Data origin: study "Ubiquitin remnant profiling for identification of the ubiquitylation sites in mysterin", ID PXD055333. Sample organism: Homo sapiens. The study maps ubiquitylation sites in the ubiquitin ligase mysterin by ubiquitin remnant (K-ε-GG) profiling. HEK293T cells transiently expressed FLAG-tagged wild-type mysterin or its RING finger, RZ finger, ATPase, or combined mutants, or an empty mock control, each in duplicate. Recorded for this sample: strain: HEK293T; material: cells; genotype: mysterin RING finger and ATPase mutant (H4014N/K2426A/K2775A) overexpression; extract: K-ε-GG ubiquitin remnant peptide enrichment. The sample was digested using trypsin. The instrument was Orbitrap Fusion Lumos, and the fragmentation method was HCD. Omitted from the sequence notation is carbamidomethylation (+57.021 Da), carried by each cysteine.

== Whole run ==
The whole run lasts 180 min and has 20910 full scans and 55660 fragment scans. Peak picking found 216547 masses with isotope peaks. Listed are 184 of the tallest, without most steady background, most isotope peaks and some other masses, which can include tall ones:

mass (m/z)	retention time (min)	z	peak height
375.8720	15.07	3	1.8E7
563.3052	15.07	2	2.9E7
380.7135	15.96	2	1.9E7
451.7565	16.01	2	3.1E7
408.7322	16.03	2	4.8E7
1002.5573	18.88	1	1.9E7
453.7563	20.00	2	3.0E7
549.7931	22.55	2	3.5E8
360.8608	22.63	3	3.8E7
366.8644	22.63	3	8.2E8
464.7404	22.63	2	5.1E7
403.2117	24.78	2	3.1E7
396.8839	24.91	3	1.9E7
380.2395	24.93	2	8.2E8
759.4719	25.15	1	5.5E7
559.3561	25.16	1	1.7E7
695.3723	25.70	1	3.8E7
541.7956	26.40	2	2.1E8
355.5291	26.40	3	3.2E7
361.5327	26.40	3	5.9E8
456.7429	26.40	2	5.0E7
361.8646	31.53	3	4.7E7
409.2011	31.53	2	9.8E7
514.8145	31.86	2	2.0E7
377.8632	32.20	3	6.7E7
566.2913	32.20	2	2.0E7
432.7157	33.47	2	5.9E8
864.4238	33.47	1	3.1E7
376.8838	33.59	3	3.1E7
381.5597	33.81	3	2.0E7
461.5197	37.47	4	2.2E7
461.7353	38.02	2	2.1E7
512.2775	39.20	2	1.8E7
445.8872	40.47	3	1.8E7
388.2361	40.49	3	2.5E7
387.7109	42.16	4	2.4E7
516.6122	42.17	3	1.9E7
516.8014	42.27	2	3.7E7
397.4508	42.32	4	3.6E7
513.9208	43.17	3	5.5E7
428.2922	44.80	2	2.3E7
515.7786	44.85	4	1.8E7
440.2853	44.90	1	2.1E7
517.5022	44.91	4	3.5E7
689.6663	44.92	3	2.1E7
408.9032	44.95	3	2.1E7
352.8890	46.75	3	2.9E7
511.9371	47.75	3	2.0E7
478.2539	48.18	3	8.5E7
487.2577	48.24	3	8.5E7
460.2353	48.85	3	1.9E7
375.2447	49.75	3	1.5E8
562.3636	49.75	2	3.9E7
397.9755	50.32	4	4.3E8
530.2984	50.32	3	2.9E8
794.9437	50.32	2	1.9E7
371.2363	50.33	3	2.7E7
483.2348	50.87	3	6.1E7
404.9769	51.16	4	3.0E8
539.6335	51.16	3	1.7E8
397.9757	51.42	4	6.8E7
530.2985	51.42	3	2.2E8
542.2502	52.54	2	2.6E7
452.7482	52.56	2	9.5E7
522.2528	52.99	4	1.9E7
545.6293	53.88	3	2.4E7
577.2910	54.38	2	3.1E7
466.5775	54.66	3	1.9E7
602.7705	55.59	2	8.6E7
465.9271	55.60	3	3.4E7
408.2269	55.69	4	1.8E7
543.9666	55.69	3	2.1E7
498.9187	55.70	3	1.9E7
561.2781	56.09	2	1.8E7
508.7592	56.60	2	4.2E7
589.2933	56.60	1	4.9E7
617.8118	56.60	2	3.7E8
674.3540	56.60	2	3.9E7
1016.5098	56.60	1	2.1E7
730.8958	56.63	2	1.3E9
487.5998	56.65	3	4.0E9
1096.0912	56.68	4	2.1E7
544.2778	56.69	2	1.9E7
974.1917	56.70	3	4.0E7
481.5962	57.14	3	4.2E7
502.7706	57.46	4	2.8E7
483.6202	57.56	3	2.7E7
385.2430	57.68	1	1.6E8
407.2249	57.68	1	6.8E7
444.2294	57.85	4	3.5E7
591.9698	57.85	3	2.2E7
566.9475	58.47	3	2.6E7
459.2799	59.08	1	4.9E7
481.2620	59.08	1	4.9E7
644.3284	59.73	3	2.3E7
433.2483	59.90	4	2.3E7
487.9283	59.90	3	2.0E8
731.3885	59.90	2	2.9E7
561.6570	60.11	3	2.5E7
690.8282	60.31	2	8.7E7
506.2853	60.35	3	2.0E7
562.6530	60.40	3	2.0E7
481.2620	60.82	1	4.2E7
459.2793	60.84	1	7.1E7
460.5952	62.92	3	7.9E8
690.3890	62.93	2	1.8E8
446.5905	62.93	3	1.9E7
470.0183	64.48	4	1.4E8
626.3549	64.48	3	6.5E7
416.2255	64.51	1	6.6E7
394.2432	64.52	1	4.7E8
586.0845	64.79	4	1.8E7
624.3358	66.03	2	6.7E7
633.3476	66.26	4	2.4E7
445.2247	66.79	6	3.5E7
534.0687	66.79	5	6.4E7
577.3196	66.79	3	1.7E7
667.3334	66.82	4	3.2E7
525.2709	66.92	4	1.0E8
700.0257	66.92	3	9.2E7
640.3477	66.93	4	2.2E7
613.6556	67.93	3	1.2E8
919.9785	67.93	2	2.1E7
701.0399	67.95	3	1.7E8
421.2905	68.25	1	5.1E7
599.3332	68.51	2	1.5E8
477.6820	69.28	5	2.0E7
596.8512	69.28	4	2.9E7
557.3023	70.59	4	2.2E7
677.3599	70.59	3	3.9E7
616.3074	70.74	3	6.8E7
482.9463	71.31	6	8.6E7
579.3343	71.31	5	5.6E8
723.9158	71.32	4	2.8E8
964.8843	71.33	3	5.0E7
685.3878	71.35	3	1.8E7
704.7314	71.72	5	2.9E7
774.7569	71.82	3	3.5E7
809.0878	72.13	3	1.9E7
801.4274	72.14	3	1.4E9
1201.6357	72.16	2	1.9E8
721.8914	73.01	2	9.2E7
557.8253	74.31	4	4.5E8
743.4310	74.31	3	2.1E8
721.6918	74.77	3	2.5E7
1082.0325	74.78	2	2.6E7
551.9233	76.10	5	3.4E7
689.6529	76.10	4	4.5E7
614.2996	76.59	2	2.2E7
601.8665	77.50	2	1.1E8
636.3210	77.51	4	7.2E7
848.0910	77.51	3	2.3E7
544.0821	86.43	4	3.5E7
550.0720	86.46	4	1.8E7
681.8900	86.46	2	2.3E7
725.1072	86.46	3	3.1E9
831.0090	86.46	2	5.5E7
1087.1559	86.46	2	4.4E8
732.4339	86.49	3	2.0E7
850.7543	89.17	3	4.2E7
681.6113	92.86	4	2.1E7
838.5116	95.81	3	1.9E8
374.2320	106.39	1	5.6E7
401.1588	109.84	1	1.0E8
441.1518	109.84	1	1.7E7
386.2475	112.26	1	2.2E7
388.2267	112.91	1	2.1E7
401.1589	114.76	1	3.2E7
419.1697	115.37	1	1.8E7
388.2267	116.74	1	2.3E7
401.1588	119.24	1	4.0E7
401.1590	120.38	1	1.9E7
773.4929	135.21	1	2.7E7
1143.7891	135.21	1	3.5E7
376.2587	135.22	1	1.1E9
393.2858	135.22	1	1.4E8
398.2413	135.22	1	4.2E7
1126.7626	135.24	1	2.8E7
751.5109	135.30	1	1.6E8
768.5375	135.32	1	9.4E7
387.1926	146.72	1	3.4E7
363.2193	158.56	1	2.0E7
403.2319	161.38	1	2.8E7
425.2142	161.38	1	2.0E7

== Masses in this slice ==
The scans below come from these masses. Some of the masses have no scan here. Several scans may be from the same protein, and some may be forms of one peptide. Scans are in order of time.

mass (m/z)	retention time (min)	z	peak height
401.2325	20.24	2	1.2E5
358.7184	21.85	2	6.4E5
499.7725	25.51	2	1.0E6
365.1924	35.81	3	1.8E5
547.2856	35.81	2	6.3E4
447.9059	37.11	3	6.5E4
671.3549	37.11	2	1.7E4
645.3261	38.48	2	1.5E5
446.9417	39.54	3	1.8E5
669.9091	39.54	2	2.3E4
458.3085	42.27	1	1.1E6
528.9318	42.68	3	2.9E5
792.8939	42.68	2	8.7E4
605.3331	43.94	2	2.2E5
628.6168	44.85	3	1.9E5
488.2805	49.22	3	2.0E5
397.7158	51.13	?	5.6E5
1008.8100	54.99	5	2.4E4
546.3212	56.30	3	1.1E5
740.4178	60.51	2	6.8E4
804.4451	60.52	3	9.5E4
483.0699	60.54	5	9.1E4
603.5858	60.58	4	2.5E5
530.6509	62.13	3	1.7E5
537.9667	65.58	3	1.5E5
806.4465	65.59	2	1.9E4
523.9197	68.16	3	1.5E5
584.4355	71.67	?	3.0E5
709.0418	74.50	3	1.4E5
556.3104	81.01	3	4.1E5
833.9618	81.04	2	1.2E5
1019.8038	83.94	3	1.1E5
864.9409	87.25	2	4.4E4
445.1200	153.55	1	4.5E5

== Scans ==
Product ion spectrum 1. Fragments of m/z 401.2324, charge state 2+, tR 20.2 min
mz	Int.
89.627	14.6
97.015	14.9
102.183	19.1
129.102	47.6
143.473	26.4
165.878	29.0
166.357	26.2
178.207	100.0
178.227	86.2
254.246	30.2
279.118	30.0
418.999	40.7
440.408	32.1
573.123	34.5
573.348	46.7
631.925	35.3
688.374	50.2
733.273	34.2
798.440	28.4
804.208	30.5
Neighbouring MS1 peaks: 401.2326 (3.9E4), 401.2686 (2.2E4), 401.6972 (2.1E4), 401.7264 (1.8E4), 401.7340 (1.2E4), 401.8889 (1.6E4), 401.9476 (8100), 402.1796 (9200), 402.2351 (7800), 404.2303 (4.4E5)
Suggested sequence: no confident match

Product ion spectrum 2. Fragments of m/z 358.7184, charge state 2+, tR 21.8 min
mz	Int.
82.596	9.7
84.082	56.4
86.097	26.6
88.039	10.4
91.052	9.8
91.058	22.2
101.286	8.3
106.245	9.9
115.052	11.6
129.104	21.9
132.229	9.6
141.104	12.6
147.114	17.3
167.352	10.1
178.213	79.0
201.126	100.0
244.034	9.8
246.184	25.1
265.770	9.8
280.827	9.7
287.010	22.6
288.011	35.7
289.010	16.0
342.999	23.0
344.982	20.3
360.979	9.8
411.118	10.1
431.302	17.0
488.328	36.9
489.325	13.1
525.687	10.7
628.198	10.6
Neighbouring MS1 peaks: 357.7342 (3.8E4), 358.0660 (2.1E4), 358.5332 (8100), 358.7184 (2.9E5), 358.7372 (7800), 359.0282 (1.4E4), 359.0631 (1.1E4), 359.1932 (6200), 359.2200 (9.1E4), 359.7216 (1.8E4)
Suggested sequence: not identified

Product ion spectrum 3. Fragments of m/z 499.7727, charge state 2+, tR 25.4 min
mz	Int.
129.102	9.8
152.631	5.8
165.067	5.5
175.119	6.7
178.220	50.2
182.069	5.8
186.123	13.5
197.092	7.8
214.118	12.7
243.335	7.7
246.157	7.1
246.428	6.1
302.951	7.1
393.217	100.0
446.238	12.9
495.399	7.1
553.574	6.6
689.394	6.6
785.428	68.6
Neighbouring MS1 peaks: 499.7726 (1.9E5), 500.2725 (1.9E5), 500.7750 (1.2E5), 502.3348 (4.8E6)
Suggested sequence: VNPK[+114.0429]AEAR
ID confidence: 0.99
Protein: Ketosamine-3-kinase (FN3KRP, Q9HA64)
Peak identities: 175.119 y1 | 246.157 y2 | 446.238 y4 | 785.428 y6 | 393.217 y6++ | 214.118 b2 | 197.092 b2-NH3 | 186.123 a2

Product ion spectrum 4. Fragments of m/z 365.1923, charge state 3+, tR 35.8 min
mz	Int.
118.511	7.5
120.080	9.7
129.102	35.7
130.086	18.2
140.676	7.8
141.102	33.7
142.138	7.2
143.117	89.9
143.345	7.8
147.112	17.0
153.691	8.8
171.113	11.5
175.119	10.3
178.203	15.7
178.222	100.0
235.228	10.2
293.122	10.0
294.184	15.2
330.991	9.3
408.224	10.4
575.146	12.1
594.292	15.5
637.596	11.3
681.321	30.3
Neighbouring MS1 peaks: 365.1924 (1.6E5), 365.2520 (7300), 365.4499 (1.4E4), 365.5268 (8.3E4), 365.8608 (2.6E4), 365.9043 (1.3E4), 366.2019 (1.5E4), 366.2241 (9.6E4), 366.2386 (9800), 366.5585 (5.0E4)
Suggested sequence: GLK[+114.0429]SGENFK
ID confidence: 0.99
Protein: Electron transfer flavoprotein subunit alpha, mitochondrial (ETFA, P13804)
Peak identities: 147.112 y1 | 294.184 y2 | 408.224 y3 | 594.292 y5 | 681.321 y6 | 171.113 b2 | 129.102 y1-H2O | 130.086 y1-NH3 | 143.117 a2 | 120.080 Imm-F

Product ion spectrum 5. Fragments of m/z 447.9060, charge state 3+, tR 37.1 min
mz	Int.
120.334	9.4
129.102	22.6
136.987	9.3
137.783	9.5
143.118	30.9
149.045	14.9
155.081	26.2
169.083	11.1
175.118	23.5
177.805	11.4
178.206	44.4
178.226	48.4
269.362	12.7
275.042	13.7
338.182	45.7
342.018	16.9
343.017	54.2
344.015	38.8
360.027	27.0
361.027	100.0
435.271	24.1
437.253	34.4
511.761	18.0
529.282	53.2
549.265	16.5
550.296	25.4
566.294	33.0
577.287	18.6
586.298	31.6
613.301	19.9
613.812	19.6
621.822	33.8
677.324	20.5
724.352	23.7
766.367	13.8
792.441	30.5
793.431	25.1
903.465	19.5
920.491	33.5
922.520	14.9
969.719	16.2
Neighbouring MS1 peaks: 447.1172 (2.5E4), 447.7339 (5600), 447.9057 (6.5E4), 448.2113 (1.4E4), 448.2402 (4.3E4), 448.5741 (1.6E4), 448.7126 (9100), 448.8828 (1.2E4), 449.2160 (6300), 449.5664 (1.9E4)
Suggested sequence: VANHQK[+114.0429]DLFR
ID confidence: 0.99
Protein: 7-dehydrocholesterol reductase (DHCR7, Q9UBM7)
Peak identities: 175.118 y1 | 435.271 y3 | 550.296 y4 | 792.441 y5 | 920.491 y6 | 529.282 y7++ | 586.298 y8++ | 621.822 y9++ | 903.465 y6-NH3 | 577.287 y8-H2O++ | 613.301 y9-NH3++ | 143.118 a2

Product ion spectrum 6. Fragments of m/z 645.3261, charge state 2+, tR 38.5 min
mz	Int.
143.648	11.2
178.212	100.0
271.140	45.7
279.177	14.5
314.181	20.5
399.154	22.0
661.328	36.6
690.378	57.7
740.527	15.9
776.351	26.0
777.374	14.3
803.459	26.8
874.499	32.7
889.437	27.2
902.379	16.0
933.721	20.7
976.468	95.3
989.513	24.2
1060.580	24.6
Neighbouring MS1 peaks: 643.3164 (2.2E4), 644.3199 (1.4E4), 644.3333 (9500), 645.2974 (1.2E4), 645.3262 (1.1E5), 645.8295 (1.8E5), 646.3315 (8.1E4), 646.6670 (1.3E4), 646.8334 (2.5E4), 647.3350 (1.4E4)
Suggested sequence: AK[+114.0429]SLDGVTNDR
ID confidence: 0.90
Protein: 7-dehydrocholesterol reductase (DHCR7, Q9UBM7)
Peak identities: 661.328 y6 | 776.351 y7 | 889.437 y8 | 976.468 y9 | 314.181 b2

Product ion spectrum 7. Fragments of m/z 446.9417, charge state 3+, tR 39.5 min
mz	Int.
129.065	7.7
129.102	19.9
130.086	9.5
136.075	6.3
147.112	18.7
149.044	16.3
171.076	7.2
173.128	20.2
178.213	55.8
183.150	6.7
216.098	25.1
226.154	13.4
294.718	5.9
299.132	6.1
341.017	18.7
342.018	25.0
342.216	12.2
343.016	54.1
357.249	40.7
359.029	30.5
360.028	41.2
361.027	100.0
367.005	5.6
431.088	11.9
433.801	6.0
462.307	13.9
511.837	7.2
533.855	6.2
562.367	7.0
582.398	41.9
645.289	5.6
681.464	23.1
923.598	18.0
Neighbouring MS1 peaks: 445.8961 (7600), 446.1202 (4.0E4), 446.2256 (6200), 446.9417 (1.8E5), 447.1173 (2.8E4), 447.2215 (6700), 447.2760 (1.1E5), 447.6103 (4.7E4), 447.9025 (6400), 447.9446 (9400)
Suggested sequence: TNTVK[+114.0429]VPKPIK
ID confidence: 0.99
Protein: Ketosamine-3-kinase (FN3KRP, Q9HA64)
Peak identities: 147.112 y1 | 357.249 y3 | 582.398 y5 | 681.464 y6 | 923.598 y7 | 462.307 y7++ | 511.837 y8++ | 562.367 y9++ | 216.098 b2 | 129.102 y1-H2O | 130.086 y1-NH3 | 299.132 b3-H2O

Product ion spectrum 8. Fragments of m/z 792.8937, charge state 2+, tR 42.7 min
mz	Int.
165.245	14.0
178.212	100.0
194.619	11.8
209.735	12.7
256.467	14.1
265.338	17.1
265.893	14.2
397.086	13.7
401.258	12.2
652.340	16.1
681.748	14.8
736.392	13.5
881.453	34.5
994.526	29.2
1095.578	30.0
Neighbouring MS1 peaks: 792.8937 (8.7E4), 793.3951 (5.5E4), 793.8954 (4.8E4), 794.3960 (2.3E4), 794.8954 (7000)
Suggested sequence: CSK[+114.0429]TLTQGGVTYR
ID confidence: 0.90
Protein: Four and a half LIM domains protein 3 (FHL3, Q13643)
Peak identities: 652.340 y6 | 881.453 y8 | 994.526 y9 | 1095.578 y10

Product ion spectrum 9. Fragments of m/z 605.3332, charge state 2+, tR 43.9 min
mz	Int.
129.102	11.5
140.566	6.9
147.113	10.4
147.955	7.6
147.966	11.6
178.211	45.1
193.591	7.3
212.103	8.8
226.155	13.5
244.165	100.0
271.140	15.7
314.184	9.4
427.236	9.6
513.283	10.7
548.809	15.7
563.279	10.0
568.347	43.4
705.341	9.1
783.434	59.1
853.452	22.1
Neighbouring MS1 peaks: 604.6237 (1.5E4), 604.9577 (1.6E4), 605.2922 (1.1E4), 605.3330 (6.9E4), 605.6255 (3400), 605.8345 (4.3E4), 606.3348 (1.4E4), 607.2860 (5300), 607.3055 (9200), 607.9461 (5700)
Suggested sequence: [+42.0106]-AAK[+114.0429]SQPNIPK
ID confidence: 0.99
Protein: 7-dehydrocholesterol reductase (DHCR7, Q9UBM7)
Peak identities: 147.113 y1 | 244.165 y2 | 568.347 y5 | 783.434 y7 | 548.809 y9++ | 129.102 y1-H2O | 226.155 y2-H2O | 212.103 int. PN | 314.184 int. AK[+114.0429]

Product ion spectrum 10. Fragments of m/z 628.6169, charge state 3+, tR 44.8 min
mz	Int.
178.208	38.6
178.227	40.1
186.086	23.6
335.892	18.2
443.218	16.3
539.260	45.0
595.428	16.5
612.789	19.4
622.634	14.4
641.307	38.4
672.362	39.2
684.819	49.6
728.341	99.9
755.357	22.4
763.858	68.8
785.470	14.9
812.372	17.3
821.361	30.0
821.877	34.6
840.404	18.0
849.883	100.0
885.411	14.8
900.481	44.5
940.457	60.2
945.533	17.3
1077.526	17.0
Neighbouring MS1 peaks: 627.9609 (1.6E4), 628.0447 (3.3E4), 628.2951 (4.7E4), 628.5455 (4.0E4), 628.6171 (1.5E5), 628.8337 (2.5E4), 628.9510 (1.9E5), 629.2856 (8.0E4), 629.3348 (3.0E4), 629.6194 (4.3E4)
Suggested sequence: unassigned

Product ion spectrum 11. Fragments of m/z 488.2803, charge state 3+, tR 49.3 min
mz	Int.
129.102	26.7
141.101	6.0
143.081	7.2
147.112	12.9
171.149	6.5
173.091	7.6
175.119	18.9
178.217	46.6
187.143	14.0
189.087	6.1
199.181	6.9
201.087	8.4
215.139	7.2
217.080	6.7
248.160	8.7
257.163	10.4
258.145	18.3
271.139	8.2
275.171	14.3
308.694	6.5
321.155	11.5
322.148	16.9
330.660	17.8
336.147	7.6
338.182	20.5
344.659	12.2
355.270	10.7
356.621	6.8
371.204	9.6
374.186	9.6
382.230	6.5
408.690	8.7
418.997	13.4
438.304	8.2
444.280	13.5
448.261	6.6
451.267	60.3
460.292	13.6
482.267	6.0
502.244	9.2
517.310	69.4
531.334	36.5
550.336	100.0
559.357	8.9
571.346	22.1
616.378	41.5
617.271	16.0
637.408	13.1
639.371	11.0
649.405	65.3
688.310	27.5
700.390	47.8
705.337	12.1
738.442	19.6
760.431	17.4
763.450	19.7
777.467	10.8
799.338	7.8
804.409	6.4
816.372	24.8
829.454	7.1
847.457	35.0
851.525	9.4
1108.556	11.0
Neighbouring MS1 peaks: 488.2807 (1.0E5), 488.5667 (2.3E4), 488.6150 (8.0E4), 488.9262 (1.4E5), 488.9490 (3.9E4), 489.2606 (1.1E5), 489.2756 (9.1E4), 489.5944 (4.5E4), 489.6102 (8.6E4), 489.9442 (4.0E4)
Suggested sequence: KLITDEFVK[+114.0429]QK
ID confidence: 0.99
Protein: Melanoma-associated antigen D2 (MAGED2, Q9UNF1) (or a close relative)
Peak identities: 147.112 y1 | 275.171 y2 | 517.310 y3 | 616.378 y4 | 308.694 y4++ | 763.450 y5 | 382.230 y5++ | 1108.556 y8 | 355.270 b3 | 571.346 b5 | 700.390 b6 | 847.457 b7 | 129.102 y1-H2O | 257.163 y2-H2O | 258.145 y2-NH3 | 438.304 b4-H2O | 829.454 b7-H2O

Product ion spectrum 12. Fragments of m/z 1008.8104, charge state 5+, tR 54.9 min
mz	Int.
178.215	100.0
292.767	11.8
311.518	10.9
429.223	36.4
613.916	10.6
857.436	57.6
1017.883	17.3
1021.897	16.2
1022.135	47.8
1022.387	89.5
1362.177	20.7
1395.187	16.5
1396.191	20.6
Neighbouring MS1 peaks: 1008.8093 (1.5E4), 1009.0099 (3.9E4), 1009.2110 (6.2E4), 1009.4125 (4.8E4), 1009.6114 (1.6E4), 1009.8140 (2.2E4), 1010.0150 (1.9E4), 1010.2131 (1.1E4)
Suggested sequence: no reliable match

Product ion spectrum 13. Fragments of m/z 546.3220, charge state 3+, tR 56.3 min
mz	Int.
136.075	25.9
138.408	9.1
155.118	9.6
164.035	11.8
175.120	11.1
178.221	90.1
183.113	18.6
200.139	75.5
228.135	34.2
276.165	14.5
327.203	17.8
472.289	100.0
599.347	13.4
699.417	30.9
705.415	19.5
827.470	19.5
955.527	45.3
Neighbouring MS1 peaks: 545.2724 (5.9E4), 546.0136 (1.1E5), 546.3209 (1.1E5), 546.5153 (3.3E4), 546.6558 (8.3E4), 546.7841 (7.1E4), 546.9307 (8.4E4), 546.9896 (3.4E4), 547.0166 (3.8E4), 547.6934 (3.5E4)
Suggested sequence: NLVLK[+114.0429]QQNLPVTR
ID confidence: 0.99
Protein: Sec1 family domain-containing protein 1 (SCFD1, Q8WVM8)
Peak identities: 175.120 y1 | 276.165 y2 | 472.289 y4 | 699.417 y6 | 827.470 y7 | 955.527 y8 | 599.347 y9++ | 705.415 y11++ | 228.135 b2 | 327.203 b3 | 200.139 a2

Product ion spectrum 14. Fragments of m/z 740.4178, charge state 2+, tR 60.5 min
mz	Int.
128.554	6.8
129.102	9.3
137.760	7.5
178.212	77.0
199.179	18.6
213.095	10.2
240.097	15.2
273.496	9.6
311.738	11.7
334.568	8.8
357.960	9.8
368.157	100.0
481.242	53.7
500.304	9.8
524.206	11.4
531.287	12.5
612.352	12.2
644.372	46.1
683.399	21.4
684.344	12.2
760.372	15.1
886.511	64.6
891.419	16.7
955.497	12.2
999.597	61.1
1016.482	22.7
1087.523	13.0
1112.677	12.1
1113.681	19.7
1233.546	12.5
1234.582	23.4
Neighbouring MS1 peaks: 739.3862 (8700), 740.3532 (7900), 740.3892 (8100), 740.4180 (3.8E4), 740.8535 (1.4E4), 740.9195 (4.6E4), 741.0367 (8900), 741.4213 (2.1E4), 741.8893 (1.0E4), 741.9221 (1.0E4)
Suggested sequence: [-17.0265]-QQQLLK[+114.0429]LQQQK
ID confidence: 0.99
Protein: Dual E2 ubiquitin-conjugating enzyme/E3 ubiquitin-protein ligase BIRC6 (BIRC6, Q9NR09)
Peak identities: 531.287 y4 | 644.372 y5 | 886.511 y6 | 999.597 y7 | 500.304 y7++ | 1112.677 y8 | 240.097 b2 | 368.157 b3 | 481.242 b4 | 129.102 y1-H2O | 612.352 y9-NH3++

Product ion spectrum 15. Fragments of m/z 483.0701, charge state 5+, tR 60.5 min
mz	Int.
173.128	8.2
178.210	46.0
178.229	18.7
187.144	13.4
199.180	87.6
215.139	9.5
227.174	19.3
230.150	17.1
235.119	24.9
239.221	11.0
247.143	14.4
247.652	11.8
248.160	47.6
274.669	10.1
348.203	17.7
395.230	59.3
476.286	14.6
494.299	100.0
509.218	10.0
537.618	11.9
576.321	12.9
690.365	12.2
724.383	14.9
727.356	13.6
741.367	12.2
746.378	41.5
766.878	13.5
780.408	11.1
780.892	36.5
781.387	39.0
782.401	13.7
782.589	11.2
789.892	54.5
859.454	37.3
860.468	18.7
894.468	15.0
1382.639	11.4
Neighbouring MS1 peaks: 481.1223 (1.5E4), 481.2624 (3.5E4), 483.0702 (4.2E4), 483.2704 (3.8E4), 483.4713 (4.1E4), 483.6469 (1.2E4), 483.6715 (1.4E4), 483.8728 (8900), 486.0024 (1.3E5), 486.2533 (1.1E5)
Suggested sequence: LLPHK[+114.0429]VFEGNRPTNSIVFTK
ID confidence: 0.90
Protein: Glucose-6-phosphate isomerase (GPI, P06744)
Peak identities: 248.160 y2 | 395.230 y3 | 494.299 y4 | 247.652 y4++ | 227.174 b2 | 859.454 b14++ | 230.150 y2-H2O | 476.286 y4-H2O | 894.468 b15-NH3++ | 199.180 a2 | 235.119 int. PH | 247.143 int. VF | 348.203 int. LPH | 576.321 int. PHK[+114.0429]V

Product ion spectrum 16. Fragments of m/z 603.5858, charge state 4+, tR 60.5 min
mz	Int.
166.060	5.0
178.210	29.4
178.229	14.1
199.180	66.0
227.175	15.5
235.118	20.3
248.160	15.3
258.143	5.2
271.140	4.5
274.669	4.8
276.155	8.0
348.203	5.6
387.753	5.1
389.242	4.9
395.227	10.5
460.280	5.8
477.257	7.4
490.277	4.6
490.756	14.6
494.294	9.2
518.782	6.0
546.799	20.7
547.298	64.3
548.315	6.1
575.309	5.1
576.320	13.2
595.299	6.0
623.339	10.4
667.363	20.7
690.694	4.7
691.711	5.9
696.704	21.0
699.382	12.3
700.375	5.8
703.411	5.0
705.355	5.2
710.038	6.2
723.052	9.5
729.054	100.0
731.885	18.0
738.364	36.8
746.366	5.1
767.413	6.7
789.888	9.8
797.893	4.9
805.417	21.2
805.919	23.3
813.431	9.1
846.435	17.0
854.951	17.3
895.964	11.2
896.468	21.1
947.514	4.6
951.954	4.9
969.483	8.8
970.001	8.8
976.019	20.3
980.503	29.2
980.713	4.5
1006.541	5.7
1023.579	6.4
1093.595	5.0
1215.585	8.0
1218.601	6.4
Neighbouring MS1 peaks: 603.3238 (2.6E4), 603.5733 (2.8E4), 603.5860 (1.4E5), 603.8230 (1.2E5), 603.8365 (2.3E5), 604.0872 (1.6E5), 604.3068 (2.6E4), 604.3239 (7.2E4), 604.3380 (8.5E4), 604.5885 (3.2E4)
The same neutral mass as scan 15, in a different charge state and at about the same time. Shared peaks include that scan's b2, y2, y3 and y4.
Suggested sequence: LLPHK[+114.0429]VFEGNRPTNSIVFTK
ID confidence: 0.99
Protein: Glucose-6-phosphate isomerase (GPI, P06744)
Peak identities: 248.160 y2 | 395.227 y3 | 494.294 y4 | 667.363 y12++ | 731.885 y13++ | 805.417 y14++ | 854.951 y15++ | 976.019 y16++ | 696.704 y17+++ | 729.054 y18+++ | 575.309 y19++++ | 227.175 b2 | 846.435 y15-NH3++ | 199.180 a2 | 235.118 int. PH | 348.203 int. LPH | 477.257 int. PHK[+114.0429] | 576.320 int. PHK[+114.0429]V | 805.919 y14++ 13C

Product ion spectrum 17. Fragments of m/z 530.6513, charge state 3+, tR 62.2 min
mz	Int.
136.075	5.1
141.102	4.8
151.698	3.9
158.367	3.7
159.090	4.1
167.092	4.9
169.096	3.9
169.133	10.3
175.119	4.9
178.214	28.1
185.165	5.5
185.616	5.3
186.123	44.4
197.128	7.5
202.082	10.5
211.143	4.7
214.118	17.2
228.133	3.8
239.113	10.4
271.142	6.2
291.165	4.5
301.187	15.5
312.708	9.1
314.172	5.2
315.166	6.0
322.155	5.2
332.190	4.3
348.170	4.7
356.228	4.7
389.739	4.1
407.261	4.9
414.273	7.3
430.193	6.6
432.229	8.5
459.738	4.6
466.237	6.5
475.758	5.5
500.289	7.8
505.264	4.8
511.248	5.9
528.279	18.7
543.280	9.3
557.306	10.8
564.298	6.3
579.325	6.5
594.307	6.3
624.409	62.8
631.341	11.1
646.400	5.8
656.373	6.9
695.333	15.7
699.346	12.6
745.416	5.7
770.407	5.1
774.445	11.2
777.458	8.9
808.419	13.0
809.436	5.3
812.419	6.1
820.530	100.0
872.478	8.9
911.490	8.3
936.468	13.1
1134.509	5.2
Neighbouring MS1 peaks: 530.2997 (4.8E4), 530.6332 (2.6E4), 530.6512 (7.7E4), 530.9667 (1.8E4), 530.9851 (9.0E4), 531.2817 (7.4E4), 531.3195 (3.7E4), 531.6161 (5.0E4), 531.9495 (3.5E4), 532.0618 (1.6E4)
Suggested sequence: NVSNLK[+114.0429]PVPLIGPK
ID confidence: 0.90
Protein: Saccharopine dehydrogenase-like oxidoreductase (SCCPDH, Q8NBX0)
Peak identities: 301.187 y3 | 414.273 y4 | 624.409 y6 | 312.708 y6++ | 820.530 y8 | 214.118 b2 | 528.279 b5 | 770.407 b6 | 511.248 b5-NH3 | 186.123 a2 | 169.133 int. PV-CO | 197.128 int. PV | 202.082 int. SN | 211.143 int. PL | 228.133 int. NL | 315.166 int. SNL | 356.228 int. LK[+114.0429] | 557.306 int. SNLK[+114.0429]

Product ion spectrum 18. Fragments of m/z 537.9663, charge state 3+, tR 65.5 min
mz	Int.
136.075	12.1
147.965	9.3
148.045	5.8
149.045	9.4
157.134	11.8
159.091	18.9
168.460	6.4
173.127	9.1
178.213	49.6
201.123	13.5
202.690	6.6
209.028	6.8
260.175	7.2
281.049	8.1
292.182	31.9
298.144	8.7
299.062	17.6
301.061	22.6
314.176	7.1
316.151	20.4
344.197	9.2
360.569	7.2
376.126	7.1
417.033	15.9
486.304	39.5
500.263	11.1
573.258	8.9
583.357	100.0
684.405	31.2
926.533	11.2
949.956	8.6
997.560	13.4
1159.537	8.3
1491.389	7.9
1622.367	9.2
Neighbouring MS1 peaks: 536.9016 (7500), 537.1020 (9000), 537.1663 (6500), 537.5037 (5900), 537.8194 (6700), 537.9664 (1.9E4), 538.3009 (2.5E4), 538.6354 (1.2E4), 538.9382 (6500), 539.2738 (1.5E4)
Suggested sequence: LSDIWAK[+114.0429]TPPITR
ID confidence: 0.99
Protein: 7-dehydrocholesterol reductase (DHCR7, Q9UBM7)
Peak identities: 486.304 y4 | 583.357 y5 | 292.182 y5++ | 684.405 y6 | 201.123 b2 | 316.151 b3 | 298.144 b3-H2O | 173.127 a2 | 500.263 int. WAK[+114.0429] | 159.091 Imm-W

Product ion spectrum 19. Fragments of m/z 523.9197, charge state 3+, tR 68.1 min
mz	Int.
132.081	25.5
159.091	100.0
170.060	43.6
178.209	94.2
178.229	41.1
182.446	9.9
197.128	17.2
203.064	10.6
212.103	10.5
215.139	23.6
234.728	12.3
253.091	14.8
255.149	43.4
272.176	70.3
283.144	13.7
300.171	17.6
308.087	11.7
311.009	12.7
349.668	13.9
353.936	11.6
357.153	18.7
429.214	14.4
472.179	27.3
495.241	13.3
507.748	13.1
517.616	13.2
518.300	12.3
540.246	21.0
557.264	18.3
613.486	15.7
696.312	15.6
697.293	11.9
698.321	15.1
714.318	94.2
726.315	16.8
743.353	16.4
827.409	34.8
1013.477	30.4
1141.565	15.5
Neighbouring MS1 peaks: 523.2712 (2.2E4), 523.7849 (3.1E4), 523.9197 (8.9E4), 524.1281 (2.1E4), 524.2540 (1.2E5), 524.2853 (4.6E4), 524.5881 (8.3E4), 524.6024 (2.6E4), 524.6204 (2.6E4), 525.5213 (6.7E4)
Suggested sequence: WIEQWIK[+114.0429]DHNS
ID confidence: 0.99
Protein: Adenylate kinase isoenzyme 6 (AK6, Q9Y3D8)
Peak identities: 357.153 y3 | 472.179 y4 | 714.318 y5 | 827.409 y6 | 1013.477 y7 | 300.171 b2 | 429.214 b3 | 743.353 b5 | 203.064 y2-NH3 | 696.312 y5-H2O | 697.293 y5-NH3 | 540.246 b4-NH3 | 272.176 a2 | 159.091 Imm-W

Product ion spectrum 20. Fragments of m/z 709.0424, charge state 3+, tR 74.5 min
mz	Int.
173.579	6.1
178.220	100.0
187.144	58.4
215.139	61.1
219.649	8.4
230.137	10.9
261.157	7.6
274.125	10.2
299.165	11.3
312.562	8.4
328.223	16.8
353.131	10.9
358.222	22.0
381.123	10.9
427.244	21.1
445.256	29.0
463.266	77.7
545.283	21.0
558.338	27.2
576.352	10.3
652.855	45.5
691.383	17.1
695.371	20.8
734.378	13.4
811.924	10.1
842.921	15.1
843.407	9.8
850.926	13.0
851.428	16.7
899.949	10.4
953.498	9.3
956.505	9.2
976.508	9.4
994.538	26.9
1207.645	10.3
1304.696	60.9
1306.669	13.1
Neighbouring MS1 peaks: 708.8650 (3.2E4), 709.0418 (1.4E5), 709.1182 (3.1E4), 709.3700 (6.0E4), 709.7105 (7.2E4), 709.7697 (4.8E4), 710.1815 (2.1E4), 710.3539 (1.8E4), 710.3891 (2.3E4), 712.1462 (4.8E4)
Suggested sequence: TLLLCGYPNVGK[+114.0429]SSFINK
ID confidence: 0.98
Protein: GTP-binding protein 4 (GTPBP4, Q9BZE4)
Peak identities: 261.157 y2 | 695.371 y6 | 994.538 y8 | 1207.645 y10 | 1304.696 y11 | 652.855 y11++ | 734.378 y12++ | 842.921 y14++ | 215.139 b2 | 328.223 b3 | 976.508 y8-H2O | 187.144 a2 | 274.125 int. LC | 381.123 int. CGY

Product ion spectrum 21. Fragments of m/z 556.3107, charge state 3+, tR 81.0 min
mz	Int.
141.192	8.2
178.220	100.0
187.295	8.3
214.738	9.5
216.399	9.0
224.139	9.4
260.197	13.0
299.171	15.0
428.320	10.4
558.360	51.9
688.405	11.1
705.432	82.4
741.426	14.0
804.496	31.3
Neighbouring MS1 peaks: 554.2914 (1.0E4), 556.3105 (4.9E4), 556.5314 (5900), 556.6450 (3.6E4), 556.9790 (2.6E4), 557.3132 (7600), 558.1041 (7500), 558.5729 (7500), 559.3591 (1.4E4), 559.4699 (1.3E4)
Suggested sequence: AGYSLEK[+114.0429]VFGIQLK
ID confidence: 0.90
Protein: Melanoma-associated antigen D2 (MAGED2, Q9UNF1)
Peak identities: 260.197 y2 | 558.360 y5 | 705.432 y6 | 804.496 y7 | 688.405 y11++ | 299.171 int. GIQ

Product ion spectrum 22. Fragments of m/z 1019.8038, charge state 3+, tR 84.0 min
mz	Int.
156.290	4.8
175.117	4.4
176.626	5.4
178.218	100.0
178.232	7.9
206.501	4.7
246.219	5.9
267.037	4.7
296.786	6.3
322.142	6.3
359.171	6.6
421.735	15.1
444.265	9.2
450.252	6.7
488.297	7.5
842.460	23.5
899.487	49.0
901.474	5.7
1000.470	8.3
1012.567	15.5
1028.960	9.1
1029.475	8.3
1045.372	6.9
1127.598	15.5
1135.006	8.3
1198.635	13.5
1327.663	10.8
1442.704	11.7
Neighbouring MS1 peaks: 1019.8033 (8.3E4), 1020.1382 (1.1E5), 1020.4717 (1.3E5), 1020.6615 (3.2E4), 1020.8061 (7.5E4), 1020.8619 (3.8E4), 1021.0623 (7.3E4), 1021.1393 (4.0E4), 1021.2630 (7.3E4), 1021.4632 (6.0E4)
Suggested sequence: MGIGLGSENAAGPCNWDEADIGPWAK[+114.0429]AR
ID confidence: 0.90
Protein: Melanoma-associated antigen D2 (MAGED2, Q9UNF1)
Peak identities: 175.117 y1 | 488.297 y3 | 842.460 y6 | 421.735 y6++ | 899.487 y7 | 450.252 y7++ | 1012.567 y8 | 1127.598 y9 | 1198.635 y10 | 1327.663 y11 | 1442.704 y12 | 1000.470 y16++ | 1028.960 y17++ | 359.171 b4

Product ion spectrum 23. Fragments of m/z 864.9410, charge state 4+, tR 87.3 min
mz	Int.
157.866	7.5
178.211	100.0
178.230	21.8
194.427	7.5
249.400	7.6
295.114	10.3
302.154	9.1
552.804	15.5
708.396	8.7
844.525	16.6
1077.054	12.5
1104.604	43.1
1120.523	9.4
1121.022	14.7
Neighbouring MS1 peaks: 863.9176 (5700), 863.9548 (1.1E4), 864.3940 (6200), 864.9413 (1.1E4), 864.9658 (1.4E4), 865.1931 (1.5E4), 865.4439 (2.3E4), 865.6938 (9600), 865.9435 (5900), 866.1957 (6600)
Suggested sequence: YHEKAADK[+114.0429]GVYIIGSSGFDSIPADLGVIYTR
ID confidence: 0.30
Next best: YHEK[+114.0429]AADKGVYIIGSSGFDSIPADLGVIYTR, probability 0.30
Protein: Saccharopine dehydrogenase-like oxidoreductase (SCCPDH, Q8NBX0), if the peptide is right
Peak identities (top candidate): 708.396 y6 | 1104.604 y10 | 552.804 y10++ | 1120.523 b20++ | 1121.022 b20++ 13C

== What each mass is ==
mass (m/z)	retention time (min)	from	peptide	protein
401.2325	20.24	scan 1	unknown	-
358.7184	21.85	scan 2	unknown	-
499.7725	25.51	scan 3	VNPK[+114.0429]AEAR	FN3KRP
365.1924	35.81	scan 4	GLK[+114.0429]SGENFK	ETFA
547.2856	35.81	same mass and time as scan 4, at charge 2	GLK[+114.0429]SGENFK	ETFA
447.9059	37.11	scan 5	VANHQK[+114.0429]DLFR	DHCR7
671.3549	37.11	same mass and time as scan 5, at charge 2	VANHQK[+114.0429]DLFR	DHCR7
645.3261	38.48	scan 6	AK[+114.0429]SLDGVTNDR	DHCR7
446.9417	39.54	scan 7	TNTVK[+114.0429]VPKPIK	FN3KRP
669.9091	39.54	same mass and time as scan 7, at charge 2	TNTVK[+114.0429]VPKPIK	FN3KRP
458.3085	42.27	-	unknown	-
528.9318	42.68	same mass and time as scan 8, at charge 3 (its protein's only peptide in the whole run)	CSK[+114.0429]TLTQGGVTYR	FHL3 (rests on one peptide)
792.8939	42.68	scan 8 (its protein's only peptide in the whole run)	CSK[+114.0429]TLTQGGVTYR	FHL3 (rests on one peptide)
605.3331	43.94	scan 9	[+42.0106]-AAK[+114.0429]SQPNIPK	DHCR7
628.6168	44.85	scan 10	unknown	-
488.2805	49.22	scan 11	KLITDEFVK[+114.0429]QK	MAGED2 (or a close relative)
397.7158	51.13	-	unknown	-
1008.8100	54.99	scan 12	unknown	-
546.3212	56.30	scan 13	NLVLK[+114.0429]QQNLPVTR	SCFD1
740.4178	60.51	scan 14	[-17.0265]-QQQLLK[+114.0429]LQQQK	BIRC6
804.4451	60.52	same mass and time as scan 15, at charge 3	LLPHK[+114.0429]VFEGNRPTNSIVFTK	GPI
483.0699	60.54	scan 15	LLPHK[+114.0429]VFEGNRPTNSIVFTK	GPI
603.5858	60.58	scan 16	LLPHK[+114.0429]VFEGNRPTNSIVFTK	GPI
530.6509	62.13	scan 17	NVSNLK[+114.0429]PVPLIGPK	SCCPDH
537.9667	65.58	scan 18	LSDIWAK[+114.0429]TPPITR	DHCR7
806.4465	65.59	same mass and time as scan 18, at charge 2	LSDIWAK[+114.0429]TPPITR	DHCR7
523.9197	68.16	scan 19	WIEQWIK[+114.0429]DHNS	AK6
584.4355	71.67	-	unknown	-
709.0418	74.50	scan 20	TLLLCGYPNVGK[+114.0429]SSFINK	GTPBP4
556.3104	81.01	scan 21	AGYSLEK[+114.0429]VFGIQLK	MAGED2
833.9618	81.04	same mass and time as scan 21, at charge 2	AGYSLEK[+114.0429]VFGIQLK	MAGED2
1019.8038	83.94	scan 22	MGIGLGSENAAGPCNWDEADIGPWAK[+114.0429]AR	MAGED2
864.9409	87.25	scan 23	YHEKAADK[+114.0429]GVYIIGSSGFDSIPADLGVIYTR (only a guess)	SCCPDH, if the peptide is right
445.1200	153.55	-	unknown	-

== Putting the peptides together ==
- Scans 3 and 7: 2 peptides of Ketosamine-3-kinase (FN3KRP, Q9HA64). These scans cover residues 42-49 and 65-75 of its 309 residues.
- Scans 5, 6, 9 and 18: 4 peptides of 7-dehydrocholesterol reductase (DHCR7, Q9UBM7). These scans cover residues 2-22, 82-94 and 353-362 of its 475 residues.
- Scans 11, 21 and 22: 3 peptides of Melanoma-associated antigen D2 (MAGED2, Q9UNF1). These scans cover residues 324-337, 414-424 and 503-530 of its 606 residues. 1 of the peptides could also come from a close relative.